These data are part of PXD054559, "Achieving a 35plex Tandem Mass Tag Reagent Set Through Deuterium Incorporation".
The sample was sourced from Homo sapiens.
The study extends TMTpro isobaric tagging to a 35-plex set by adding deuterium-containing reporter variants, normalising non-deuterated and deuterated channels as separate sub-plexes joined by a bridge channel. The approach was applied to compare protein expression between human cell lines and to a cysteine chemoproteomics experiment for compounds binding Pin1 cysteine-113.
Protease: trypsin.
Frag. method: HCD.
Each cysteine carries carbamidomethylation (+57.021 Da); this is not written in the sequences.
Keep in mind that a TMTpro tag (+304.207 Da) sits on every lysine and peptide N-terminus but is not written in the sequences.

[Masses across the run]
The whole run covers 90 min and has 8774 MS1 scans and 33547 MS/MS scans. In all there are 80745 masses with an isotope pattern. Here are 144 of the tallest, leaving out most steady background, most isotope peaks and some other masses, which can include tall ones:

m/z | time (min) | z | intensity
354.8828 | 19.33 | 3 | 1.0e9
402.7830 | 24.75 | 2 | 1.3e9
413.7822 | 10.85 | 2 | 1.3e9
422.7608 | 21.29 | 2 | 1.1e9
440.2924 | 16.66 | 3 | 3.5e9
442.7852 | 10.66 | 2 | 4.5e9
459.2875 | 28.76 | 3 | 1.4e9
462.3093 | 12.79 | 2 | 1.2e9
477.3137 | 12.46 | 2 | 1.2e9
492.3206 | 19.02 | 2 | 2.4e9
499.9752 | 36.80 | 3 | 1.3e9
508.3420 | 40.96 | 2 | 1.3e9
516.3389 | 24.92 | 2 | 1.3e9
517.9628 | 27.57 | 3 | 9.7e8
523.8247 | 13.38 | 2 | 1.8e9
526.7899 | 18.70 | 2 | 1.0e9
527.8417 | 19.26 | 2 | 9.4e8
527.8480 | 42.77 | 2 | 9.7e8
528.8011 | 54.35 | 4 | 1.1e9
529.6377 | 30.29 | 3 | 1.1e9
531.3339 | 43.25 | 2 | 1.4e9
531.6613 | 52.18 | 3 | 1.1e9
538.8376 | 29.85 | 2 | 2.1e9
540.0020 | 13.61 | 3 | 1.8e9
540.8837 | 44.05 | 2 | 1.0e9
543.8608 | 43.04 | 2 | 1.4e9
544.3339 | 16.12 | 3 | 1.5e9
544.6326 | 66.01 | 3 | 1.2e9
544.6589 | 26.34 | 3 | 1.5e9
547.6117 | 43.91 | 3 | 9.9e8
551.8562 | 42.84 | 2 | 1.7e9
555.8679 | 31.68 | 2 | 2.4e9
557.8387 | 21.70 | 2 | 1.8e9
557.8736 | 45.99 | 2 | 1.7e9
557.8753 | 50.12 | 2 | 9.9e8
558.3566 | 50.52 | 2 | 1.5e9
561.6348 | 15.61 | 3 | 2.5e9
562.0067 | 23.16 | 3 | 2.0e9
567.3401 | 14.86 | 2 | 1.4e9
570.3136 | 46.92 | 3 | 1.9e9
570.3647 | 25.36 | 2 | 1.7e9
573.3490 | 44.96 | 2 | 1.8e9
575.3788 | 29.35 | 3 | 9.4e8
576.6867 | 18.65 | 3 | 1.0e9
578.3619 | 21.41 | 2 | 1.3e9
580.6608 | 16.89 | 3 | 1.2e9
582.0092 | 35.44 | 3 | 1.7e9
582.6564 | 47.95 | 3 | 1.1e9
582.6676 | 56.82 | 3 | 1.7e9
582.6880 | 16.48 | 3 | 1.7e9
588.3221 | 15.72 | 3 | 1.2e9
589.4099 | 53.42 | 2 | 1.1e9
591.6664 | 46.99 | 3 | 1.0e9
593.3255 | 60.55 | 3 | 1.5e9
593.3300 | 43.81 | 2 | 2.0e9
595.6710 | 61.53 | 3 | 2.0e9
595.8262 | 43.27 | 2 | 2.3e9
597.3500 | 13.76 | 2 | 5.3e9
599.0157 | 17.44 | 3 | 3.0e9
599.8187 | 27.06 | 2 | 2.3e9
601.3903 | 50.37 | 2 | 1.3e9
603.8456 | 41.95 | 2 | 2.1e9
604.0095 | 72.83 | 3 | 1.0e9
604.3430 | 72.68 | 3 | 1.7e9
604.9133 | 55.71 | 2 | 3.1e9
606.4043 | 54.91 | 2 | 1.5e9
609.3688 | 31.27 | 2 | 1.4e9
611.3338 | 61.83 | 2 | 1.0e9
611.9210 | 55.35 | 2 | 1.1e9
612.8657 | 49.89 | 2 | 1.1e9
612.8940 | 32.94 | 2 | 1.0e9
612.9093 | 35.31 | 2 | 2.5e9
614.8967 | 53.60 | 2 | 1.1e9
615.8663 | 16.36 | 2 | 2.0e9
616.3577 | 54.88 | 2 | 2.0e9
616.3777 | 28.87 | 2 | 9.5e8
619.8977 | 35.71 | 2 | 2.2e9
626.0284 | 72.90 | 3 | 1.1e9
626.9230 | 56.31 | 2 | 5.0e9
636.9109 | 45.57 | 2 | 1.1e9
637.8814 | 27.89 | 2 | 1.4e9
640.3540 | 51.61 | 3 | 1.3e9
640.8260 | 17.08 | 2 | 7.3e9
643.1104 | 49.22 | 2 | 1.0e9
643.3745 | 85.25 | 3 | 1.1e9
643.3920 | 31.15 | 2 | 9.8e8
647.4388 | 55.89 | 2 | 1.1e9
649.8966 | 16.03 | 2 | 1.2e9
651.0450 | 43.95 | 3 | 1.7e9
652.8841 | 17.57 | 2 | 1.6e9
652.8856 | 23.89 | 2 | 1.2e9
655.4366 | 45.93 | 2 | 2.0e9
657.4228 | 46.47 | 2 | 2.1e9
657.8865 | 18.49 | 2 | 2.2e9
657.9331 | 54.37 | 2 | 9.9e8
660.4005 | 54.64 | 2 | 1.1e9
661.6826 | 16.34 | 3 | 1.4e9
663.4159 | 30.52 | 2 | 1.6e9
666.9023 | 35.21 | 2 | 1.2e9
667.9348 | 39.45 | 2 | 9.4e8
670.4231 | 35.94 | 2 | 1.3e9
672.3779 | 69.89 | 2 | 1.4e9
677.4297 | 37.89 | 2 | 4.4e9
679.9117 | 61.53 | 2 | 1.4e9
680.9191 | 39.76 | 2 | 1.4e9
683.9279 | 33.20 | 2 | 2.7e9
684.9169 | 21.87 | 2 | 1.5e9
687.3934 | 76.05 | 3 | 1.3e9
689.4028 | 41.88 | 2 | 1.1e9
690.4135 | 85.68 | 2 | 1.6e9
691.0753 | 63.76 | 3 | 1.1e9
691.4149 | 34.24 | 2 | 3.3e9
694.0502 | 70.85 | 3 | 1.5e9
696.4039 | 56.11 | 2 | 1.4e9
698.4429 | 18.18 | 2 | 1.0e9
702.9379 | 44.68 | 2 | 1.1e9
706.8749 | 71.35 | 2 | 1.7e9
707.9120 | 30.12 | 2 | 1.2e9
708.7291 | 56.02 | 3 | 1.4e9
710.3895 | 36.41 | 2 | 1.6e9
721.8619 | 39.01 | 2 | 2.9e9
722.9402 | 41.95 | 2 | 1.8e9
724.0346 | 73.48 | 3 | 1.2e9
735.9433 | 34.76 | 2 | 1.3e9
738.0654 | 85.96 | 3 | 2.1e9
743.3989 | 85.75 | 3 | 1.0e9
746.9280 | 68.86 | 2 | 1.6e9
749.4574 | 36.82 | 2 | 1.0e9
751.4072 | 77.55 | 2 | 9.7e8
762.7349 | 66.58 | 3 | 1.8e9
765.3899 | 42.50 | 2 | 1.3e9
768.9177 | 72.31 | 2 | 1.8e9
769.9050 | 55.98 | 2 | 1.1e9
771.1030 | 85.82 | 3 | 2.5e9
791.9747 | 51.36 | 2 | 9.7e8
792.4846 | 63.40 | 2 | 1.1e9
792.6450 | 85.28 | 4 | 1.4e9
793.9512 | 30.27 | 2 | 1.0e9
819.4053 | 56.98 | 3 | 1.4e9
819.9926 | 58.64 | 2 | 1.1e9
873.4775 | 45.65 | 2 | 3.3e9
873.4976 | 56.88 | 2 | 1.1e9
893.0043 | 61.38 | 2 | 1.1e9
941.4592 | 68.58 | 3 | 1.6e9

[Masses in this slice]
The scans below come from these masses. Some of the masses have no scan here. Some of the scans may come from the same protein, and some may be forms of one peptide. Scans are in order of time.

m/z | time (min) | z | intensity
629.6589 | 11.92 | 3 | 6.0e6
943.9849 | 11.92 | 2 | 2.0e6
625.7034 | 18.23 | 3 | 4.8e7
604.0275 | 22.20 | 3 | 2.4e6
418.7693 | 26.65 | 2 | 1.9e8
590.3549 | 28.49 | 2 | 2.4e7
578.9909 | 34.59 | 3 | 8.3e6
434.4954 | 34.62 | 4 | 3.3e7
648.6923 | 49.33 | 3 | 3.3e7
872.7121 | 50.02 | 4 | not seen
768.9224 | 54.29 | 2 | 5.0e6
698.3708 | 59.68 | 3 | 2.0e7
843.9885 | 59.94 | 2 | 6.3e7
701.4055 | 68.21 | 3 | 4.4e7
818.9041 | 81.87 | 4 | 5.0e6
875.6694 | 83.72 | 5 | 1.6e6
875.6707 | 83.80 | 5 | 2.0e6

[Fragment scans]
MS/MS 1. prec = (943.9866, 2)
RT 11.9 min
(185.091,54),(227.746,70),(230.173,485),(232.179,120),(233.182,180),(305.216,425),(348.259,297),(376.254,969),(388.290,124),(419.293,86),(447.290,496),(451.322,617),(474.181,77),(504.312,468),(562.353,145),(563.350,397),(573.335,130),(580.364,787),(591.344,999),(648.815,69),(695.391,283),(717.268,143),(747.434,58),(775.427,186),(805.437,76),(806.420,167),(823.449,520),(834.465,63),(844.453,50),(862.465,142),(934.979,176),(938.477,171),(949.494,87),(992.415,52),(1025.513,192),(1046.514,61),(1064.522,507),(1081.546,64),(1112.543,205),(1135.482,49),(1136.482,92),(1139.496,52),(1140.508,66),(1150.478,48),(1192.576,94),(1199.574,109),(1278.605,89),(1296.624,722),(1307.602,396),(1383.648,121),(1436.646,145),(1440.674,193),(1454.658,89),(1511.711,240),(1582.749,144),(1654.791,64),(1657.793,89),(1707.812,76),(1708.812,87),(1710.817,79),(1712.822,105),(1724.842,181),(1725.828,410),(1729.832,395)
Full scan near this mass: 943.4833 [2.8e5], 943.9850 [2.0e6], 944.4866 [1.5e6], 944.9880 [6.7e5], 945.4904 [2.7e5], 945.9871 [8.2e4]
Fragment matches: 185.091 internal SP, 305.216 intact tag, 348.259 a(1), 376.254 b(1), 419.293 a(2), 447.290 b(2), 451.322 y(1), 474.181 internal PSSSD, 504.312 b(3), 562.353 y(2)-H2O, 563.350 a(4), 573.335 b(4)-H2O, 580.364 y(2), 591.344 b(4), 648.815 y(9)(2+), 695.391 y(3), 747.434 a(6), 775.427 b(6), 805.437 y(4)-H2O, 806.420 y(4)-NH3, 823.449 y(4), 834.465 a(7), 844.453 b(7)-H2O, 862.465 b(7), 934.979 precursor-H2O(2+), 938.477 y(5), 949.494 b(8), 1025.513 y(6), 1046.514 b(9)-H2O, 1064.522 b(9), 1112.543 y(7), 1192.576 b(10), 1199.574 y(8), 1278.605 y(9)-H2O, 1296.624 y(9), 1307.602 b(11), 1383.648 y(10), 1436.646 b(12), 1440.674 y(11), 1511.711 y(12)
Candidate sequences:
  AAGSPSSSDQDEK: 99%
Protein: Protein PRRC2C (PRRC2C, Q9Y520)

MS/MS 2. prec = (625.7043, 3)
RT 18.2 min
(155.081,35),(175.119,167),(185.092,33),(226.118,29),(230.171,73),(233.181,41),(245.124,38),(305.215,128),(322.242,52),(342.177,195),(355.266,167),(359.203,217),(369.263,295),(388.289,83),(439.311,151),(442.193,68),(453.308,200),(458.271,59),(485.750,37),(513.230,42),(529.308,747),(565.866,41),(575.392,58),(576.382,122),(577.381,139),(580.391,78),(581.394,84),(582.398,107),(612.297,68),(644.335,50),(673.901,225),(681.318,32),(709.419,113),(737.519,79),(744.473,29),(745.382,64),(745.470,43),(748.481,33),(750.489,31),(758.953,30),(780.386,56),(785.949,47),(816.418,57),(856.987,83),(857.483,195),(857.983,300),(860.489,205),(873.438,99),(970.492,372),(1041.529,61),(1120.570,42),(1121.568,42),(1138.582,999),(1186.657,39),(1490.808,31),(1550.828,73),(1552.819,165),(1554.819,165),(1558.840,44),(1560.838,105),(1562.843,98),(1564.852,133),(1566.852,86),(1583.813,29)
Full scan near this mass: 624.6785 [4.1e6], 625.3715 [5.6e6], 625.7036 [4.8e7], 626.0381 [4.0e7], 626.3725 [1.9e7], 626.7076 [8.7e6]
Fragment matches: 155.081 internal PG, 175.119 y(1), 185.092 internal PS, 226.118 internal APG, 245.124 y(2)-NH3, 305.215 intact tag, 342.177 y(3)-NH3, 359.203 y(3), 369.263 b(1)(2+), 442.193 internal PGATD, 453.308 b(3)(2+), 458.271 y(4), 485.750 y(10)(2+), 513.230 internal PGATDA, 529.308 y(5), 565.866 b(6)(2+), 644.335 y(6), 673.901 b(8)(2+), 709.419 b(9)(2+), 737.519 b(1), 745.382 y(7), 758.953 b(10)(2+), 816.418 y(8), 873.438 y(9), 970.492 y(10), 1041.529 y(11), 1120.570 y(12)-H2O, 1121.568 y(12)-NH3, 1138.582 y(12)
Candidate sequences:
  KPAPGATDAVPSR: 99%
Protein: RNA polymerase II elongation factor ELL (ELL, P55199)

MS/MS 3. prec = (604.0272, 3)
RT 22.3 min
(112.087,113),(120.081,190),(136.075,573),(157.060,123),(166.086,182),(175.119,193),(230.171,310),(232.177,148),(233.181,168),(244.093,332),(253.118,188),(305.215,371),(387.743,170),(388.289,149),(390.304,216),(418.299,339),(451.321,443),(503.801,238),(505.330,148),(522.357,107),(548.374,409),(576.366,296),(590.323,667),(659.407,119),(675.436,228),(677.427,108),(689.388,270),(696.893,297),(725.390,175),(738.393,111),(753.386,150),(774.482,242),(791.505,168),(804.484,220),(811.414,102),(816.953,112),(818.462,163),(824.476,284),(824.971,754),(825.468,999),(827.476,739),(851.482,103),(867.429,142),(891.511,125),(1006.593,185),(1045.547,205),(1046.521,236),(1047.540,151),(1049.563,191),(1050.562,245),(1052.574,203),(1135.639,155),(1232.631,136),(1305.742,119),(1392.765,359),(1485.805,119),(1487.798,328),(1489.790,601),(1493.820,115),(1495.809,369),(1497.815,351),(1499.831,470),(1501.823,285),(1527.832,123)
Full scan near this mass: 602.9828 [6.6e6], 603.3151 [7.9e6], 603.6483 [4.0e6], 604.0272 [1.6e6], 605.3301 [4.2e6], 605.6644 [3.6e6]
Fragment matches: 112.087 R-NH3 immonium, 305.215 intact tag, 387.743 y(4)-NH3(2+), 390.304 a(1), 418.299 b(1), 451.321 y(1), 503.801 y(6)(2+), 505.330 b(2), 548.374 a(3), 576.366 b(3), 675.436 b(4), 677.427 y(3)-NH3, 696.893 y(10)(2+), 774.482 y(4)-NH3, 791.505 y(4), 804.484 b(5), 891.511 b(6), 1006.593 y(6), 1135.639 y(7), 1305.742 y(9), 1392.765 y(10)
Candidate sequences:
  ISAVESQPSRK: 99%
Protein: Protein PRRC2C (PRRC2C, Q9Y520)

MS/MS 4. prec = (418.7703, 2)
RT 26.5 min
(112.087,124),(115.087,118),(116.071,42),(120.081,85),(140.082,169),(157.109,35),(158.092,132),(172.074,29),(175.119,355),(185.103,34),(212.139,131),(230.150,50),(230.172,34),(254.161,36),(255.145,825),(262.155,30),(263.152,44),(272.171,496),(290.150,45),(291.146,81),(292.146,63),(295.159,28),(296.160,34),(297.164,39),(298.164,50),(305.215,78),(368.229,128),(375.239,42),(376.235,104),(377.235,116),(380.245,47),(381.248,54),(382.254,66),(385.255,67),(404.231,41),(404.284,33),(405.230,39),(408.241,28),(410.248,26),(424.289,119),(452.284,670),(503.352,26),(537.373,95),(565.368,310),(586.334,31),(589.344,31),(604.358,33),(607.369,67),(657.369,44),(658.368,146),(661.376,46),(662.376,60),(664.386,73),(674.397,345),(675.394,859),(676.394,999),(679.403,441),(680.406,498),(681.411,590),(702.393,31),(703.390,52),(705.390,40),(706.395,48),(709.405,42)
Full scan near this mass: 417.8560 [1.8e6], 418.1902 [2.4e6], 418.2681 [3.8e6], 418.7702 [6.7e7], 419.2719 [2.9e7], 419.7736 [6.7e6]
Fragment matches: no ion series assigned
Candidate sequences: unknown

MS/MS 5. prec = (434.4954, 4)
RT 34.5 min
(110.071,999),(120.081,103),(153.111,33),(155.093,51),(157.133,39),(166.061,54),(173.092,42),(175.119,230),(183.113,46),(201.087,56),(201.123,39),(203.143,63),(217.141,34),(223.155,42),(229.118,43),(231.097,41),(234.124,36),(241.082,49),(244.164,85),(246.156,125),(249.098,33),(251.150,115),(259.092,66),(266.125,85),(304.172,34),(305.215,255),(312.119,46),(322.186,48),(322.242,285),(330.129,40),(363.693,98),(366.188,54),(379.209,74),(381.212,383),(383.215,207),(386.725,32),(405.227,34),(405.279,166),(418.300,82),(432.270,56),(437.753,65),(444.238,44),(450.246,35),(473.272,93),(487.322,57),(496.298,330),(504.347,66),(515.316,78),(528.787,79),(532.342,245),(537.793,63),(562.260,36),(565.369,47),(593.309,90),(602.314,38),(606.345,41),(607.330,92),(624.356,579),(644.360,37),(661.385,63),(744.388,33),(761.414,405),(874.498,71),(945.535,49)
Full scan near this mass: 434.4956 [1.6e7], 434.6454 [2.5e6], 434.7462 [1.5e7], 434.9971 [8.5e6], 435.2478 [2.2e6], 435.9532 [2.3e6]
Fragment matches: 110.071 H immonium, 173.092 internal EA-CO, 175.119 y(1), 201.087 internal EA, 201.123 internal VE-CO, 223.155 internal LH-CO, 229.118 internal VE, 231.097 internal EE-CO, 241.082 internal EE-H2O, 246.156 y(2), 251.150 internal LH, 259.092 internal EE, 266.125 internal HQ, 304.172 y(5)-NH3(2+), 305.215 intact tag, 312.119 internal EEA-H2O, 322.186 internal ALH, 330.129 internal EEA, 366.188 y(3)-NH3, 379.209 internal LHQ, 381.212 y(6)(2+), 383.215 y(3), 405.279 a(1), 437.753 y(7)(2+), 450.246 internal ALHQ, 473.272 y(8)(2+), 496.298 y(4), 504.347 a(2), 515.316 b(2)-NH3, 528.787 y(9)-H2O(2+), 532.342 b(2), 537.793 y(9)(2+), 593.309 y(10)-H2O(2+), 602.314 y(10)(2+), 607.330 y(5)-NH3, 624.356 y(5), 644.360 b(3)-NH3, 661.385 b(3), 744.388 y(6)-NH3, 761.414 y(6), 874.498 y(7), 945.535 y(8)
Candidate sequences:
  QVEEALHQLHAR: 99%
Protein: 26S proteasome non-ATPase regulatory subunit 9 (PSMD9, O00233)

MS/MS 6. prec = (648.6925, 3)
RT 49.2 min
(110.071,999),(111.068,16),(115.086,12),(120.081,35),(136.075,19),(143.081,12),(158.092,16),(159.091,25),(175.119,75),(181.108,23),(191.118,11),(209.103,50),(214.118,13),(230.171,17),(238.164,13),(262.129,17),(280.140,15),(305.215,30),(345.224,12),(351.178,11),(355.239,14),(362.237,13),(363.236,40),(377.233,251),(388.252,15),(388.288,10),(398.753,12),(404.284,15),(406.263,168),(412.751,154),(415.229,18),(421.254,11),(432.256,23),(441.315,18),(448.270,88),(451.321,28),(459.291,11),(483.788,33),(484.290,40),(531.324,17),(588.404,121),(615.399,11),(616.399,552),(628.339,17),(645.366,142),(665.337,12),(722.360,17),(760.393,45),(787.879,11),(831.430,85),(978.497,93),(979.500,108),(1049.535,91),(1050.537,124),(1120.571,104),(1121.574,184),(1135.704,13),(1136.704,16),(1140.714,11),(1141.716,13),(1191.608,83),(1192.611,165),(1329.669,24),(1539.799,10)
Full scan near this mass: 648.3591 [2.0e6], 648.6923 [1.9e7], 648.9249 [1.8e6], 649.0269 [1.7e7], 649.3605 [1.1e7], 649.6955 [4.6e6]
Fragment matches: 110.071 H immonium, 115.086 internal AA-CO, 120.081 F immonium, 143.081 internal AA, 158.092 y(1)-NH3, 175.119 y(1), 181.108 internal HA-CO, 209.103 internal HA, 214.118 internal NV, 280.140 internal HAA, 305.215 intact tag, 345.224 y(3), 351.178 internal HAAA, 377.233 b(4)(2+), 406.263 b(1), 412.751 b(5)(2+), 415.229 y(4)-NH3, 432.256 y(4), 448.270 b(6)(2+), 483.788 b(7)(2+), 484.290 b(7)(2+) M+1, 531.324 y(5), 588.404 a(3), 616.399 b(3), 628.339 y(6)-NH3, 645.366 y(6), 760.393 y(7), 831.430 y(8), 978.497 y(9), 979.500 y(9) M+1, 1049.535 y(10), 1120.571 y(11), 1191.608 y(12)
Candidate sequences:
  TPLHAAAFADNVSGLR: 99%
Protein: Serine/threonine-protein phosphatase 6 regulatory ankyrin repeat subunit C (ANKRD52, Q8NB46)

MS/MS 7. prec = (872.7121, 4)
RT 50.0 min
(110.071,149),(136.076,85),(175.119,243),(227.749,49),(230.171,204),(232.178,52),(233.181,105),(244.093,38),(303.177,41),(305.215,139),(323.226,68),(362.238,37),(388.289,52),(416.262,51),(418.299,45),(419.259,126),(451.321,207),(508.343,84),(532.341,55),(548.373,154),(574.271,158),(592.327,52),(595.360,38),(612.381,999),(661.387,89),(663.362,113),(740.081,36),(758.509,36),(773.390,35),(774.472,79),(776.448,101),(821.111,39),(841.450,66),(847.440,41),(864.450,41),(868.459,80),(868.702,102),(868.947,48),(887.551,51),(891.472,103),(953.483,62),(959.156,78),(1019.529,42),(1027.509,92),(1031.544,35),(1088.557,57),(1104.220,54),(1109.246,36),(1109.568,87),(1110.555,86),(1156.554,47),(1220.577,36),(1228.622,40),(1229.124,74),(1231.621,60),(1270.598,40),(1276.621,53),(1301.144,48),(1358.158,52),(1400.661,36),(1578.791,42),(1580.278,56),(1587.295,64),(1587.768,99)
Fragment matches: 110.071 H immonium, 136.076 Y immonium, 305.215 intact tag, 451.321 y(1), 548.373 y(2), 592.327 b(3), 663.362 b(4), 776.448 b(5), 868.459 precursor-NH3(4+), 868.702 precursor-NH3(4+) M+1, 868.947 precursor-NH3(4+) M+2, 891.472 b(6), 1019.529 b(7), 1276.621 b(9), 1358.158 b(22)-NH3(2+)
Candidate sequences:
  SEAALDQEQITAAYSVEHNQLEAHPK: 90%
Protein: Protein PRRC2C (PRRC2C, Q9Y520)

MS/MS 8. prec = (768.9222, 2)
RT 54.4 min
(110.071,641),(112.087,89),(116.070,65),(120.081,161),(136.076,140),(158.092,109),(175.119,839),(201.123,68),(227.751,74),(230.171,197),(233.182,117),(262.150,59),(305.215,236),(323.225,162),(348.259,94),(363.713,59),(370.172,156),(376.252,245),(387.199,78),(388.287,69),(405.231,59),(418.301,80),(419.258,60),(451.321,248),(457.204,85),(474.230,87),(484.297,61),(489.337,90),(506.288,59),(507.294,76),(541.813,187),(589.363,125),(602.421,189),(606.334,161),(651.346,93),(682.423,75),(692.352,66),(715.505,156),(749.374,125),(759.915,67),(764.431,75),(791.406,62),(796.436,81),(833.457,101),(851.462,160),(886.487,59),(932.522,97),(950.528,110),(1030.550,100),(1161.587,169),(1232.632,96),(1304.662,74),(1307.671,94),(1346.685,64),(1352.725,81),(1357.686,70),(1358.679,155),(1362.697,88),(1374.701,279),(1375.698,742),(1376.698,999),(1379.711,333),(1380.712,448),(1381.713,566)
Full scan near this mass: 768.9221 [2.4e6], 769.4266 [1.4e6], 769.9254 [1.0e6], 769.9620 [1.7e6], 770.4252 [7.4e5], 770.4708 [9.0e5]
Fragment matches: 112.087 R-NH3 immonium, 158.092 y(1)-NH3, 175.119 y(1), 305.215 intact tag, 348.259 a(1), 370.172 y(3)-NH3, 376.252 b(1), 387.199 y(3), 457.204 y(4)-NH3, 474.230 y(4), 507.294 b(2), 651.346 b(4), 759.915 precursor-H2O(2+), 764.431 b(5), 833.457 b(6)-H2O, 851.462 b(6), 932.522 b(7)-H2O, 950.528 b(7), 1030.550 y(10), 1161.587 y(11)
Candidate sequences:
  AMGSLSVLSPDR: 99%
Protein: Stalled ribosome sensor GCN1 (GCN1, Q92616)

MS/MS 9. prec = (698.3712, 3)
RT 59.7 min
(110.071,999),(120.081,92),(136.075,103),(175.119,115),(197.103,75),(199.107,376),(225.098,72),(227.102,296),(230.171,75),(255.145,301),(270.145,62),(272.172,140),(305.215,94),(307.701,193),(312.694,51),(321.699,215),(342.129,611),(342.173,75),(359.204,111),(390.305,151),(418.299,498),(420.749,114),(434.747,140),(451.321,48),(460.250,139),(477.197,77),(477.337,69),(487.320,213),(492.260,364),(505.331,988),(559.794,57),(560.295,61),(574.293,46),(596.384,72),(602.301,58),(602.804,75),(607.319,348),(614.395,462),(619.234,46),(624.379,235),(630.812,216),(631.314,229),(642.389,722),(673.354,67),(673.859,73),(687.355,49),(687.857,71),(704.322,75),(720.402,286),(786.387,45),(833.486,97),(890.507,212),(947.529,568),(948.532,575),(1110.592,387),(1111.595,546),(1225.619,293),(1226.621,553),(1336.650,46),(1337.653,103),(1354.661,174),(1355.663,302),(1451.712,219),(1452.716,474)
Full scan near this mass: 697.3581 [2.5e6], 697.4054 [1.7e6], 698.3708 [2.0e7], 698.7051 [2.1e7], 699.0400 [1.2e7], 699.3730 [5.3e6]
Fragment matches: 110.071 H immonium, 120.081 F immonium, 136.075 Y immonium, 175.119 y(1), 197.103 internal SH-CO, 199.107 internal PE-CO, 225.098 internal SH, 227.102 internal PE, 255.145 y(2)-NH3, 272.172 y(2), 305.215 intact tag, 312.694 b(3)-H2O(2+), 321.699 b(3)(2+), 342.129 internal PED, 342.173 y(3)-NH3, 359.204 y(3), 390.305 a(1), 418.299 b(1), 434.747 b(5)(2+), 460.250 y(4), 477.337 a(2), 487.320 b(2)-H2O, 492.260 b(6)(2+), 505.331 b(2), 602.301 b(8)(2+), 602.804 b(8)(2+) M+1, 607.319 y(5), 614.395 a(3), 619.234 internal PEDYGG, 624.379 b(3)-H2O, 630.812 b(9)(2+), 631.314 b(9)(2+) M+1, 642.389 b(3), 687.355 b(10)(2+), 687.857 b(10)(2+) M+1, 720.402 y(6), 833.486 y(7), 890.507 y(8), 947.529 y(9), 948.532 y(9) M+1, 1110.592 y(10), 1225.619 y(11), 1336.650 y(12)-H2O, 1354.661 y(12), 1451.712 y(13)
Candidate sequences:
  LSHPEDYGGLIFTSPR: 99%
Protein: Uroporphyrinogen-III synthase (Mgu, P10746)

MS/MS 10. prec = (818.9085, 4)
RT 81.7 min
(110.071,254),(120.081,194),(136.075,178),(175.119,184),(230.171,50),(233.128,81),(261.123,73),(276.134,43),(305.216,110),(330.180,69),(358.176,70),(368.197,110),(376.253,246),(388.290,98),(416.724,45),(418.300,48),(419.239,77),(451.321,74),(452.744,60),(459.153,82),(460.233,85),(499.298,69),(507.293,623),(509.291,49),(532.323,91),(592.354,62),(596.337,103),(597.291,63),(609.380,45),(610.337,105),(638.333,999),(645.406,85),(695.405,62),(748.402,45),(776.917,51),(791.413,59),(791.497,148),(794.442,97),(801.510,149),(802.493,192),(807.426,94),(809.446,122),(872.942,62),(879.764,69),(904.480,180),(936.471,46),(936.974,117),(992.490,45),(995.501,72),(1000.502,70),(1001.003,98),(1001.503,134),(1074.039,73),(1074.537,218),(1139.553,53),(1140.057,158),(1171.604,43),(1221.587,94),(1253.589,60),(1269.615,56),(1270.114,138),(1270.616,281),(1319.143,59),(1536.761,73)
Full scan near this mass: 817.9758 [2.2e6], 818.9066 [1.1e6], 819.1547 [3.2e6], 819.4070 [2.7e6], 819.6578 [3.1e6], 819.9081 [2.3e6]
Fragment matches: 110.071 H immonium, 120.081 F immonium, 136.075 Y immonium, 175.119 y(1), 233.128 internal PY-CO, 261.123 internal PY, 276.134 internal FQ, 305.216 intact tag, 358.176 internal PPY, 376.253 b(1), 452.744 y(8)(2+), 460.233 y(4), 507.293 b(2), 597.291 y(5), 610.337 a(3), 638.333 b(3), 807.426 y(7), 904.480 y(8), 936.471 y(15)(2+), 995.501 b(6), 1000.502 y(16)(2+), 1001.003 y(16)(2+) M+1, 1001.503 y(16)(2+) M+2, 1074.039 y(17)(2+), 1139.553 y(18)(2+), 1269.615 y(20)(2+), 1270.114 y(20)(2+) M+1, 1270.616 y(20)(2+) M+2
Candidate sequences:
  AMMPPYMFQQYPR[Dimethyl]MTYPPLHGPMR: 80%
Protein: Protein PRRC2C (PRRC2C, Q9Y520), if the peptide is right

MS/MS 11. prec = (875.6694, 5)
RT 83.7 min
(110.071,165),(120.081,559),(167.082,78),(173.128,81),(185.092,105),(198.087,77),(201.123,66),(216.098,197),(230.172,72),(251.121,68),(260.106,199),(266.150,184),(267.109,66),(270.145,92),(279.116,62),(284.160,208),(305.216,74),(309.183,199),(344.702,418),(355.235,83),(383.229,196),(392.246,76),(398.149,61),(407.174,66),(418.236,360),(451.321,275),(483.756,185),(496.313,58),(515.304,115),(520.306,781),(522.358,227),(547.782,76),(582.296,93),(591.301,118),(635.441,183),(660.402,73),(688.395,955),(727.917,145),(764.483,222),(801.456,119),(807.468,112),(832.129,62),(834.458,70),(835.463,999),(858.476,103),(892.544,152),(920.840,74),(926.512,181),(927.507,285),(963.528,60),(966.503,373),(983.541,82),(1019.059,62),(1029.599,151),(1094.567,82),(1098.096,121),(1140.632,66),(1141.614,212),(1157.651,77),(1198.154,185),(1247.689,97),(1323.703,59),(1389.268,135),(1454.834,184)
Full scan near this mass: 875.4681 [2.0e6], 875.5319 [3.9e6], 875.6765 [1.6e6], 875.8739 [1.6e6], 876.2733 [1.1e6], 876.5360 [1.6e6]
Fragment matches: 110.071 H immonium, 120.081 F immonium, 167.082 internal PS-H2O, 173.128 internal SL-CO, 185.092 internal PS, 198.087 internal QS-H2O, 201.123 internal SL, 216.098 internal QS, 251.121 internal FM-CO, 260.106 internal MQ, 266.150 internal PSV-H2O, 279.116 internal FM, 284.160 internal PSV, 305.216 intact tag, 383.229 internal PSVV, 392.246 b(1), 407.174 internal FMQ, 451.321 y(1), 496.313 internal PSVVL, 515.304 y(6)(2+), 520.306 b(2), 522.358 y(2), 635.441 y(3), 660.402 a(4), 688.395 b(4), 727.917 y(10)(2+), 764.483 y(4), 801.456 y(11)(2+), 807.468 a(5), 832.129 y(20)(3+), 835.463 b(5), 858.476 y(12)(2+), 892.544 y(5), 926.512 y(23)(3+), 966.503 b(6), 983.541 y(14)(2+), 1019.059 y(15)(2+), 1029.599 y(6), 1094.567 b(7), 1098.096 y(17)(2+), 1140.632 y(7)-NH3, 1141.614 y(18)(2+), 1157.651 y(7), 1198.154 y(19)(2+), 1247.689 y(20)(2+), 1389.268 y(23)(2+), 1454.834 y(10)
Candidate sequences:
  SQPAFMQSSLSQPSVVLSGTAIHNFPTVQHQELAK isolated at M+1: 90%
  SQPAFMQSSLSQ[Deamidated]PSVVLSGTAIHNFPTVQHQELAK: 10%
Deamidation and a 13C precursor both add about 1 Da.
Protein: Protein PRRC2C (PRRC2C, Q9Y520)

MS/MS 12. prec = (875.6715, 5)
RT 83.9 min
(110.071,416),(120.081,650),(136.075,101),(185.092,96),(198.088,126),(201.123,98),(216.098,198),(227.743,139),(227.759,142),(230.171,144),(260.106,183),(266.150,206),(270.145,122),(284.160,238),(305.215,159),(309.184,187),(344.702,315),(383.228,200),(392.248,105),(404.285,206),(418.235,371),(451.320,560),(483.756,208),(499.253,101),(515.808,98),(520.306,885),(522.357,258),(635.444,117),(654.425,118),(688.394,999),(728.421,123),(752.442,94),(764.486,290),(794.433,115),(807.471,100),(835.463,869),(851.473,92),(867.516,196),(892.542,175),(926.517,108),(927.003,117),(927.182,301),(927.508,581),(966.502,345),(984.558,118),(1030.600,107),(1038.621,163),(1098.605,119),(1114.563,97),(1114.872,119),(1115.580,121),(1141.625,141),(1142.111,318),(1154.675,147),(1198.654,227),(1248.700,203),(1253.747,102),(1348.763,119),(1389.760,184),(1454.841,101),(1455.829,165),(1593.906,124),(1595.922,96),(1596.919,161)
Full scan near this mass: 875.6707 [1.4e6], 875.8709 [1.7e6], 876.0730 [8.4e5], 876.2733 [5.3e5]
Fragment matches: 110.071 H immonium, 120.081 F immonium, 185.092 internal PS, 198.088 internal QS-H2O, 201.123 internal SL, 216.098 internal QS, 260.106 internal MQ, 266.150 internal PSV-H2O, 284.160 internal PSV, 305.215 intact tag, 383.228 internal PSVV, 392.248 b(1), 451.320 y(1), 520.306 b(2), 522.357 y(2), 635.444 y(3), 688.394 b(4), 728.421 y(10)(2+), 764.486 y(4), 807.471 a(5), 835.463 b(5), 927.508 y(13)(2+), 966.502 b(6), 1030.600 y(6), 1098.605 y(17)(2+), 1141.625 y(7)-NH3, 1142.111 y(18)(2+), 1198.654 y(19)(2+), 1389.760 y(23)(2+), 1455.829 y(10)
Candidate sequences:
  SQPAFMQSSLSQPSVVLSGTAIHNFPTVQHQ[Deamidated]ELAK: 45%
  SQPAFMQSSLSQPSVVLSGTAIHNFPTVQ[Deamidated]HQELAK: 5%
  SQPAFMQSSLSQPSVVLSGTAIHN[Deamidated]FPTVQHQELAK: 5%
The fragments leave the site open.
Protein: Protein PRRC2C (PRRC2C, Q9Y520), if the peptide is right

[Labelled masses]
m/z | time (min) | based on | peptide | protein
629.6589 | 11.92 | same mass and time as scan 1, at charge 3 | AAGSPSSSDQDEK | PRRC2C
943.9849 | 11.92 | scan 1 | AAGSPSSSDQDEK | PRRC2C
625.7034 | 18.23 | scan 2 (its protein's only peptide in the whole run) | KPAPGATDAVPSR | ELL (rests on one peptide)
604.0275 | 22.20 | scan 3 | ISAVESQPSRK | PRRC2C
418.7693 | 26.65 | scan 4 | unknown | -
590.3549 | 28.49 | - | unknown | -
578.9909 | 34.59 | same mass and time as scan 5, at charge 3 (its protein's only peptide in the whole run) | QVEEALHQLHAR | PSMD9 (rests on one peptide)
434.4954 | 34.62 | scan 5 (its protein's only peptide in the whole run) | QVEEALHQLHAR | PSMD9 (rests on one peptide)
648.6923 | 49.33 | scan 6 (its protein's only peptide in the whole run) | TPLHAAAFADNVSGLR | ANKRD52 (rests on one peptide)
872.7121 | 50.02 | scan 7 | SEAALDQEQITAAYSVEHNQLEAHPK | PRRC2C
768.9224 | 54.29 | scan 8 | AMGSLSVLSPDR | GCN1
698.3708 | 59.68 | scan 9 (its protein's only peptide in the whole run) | LSHPEDYGGLIFTSPR | Mgu (rests on one peptide)
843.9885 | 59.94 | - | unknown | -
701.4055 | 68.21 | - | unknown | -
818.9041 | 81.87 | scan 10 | AMMPPYMFQQYPR[Dimethyl]MTYPPLHGPMR (uncertain) | PRRC2C, if the peptide is right
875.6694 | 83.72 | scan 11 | SQPAFMQSSLSQPSVVLSGTAIHNFPTVQHQELAK isolated at M+1 | PRRC2C
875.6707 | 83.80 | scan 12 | SQPAFMQSSLSQPSVVLSGTAIHNFPTVQHQ[Deamidated]ELAK (only a guess) | PRRC2C, if the peptide is right

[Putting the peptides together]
- Scans 1, 3, 7 and 11: 4 peptides of Protein PRRC2C (PRRC2C, Q9Y520). These scans cover residues 184-196, 834-859, 912-922 and 2469-2503 of its 2896 residues. Scans 10 and 12 may belong here too.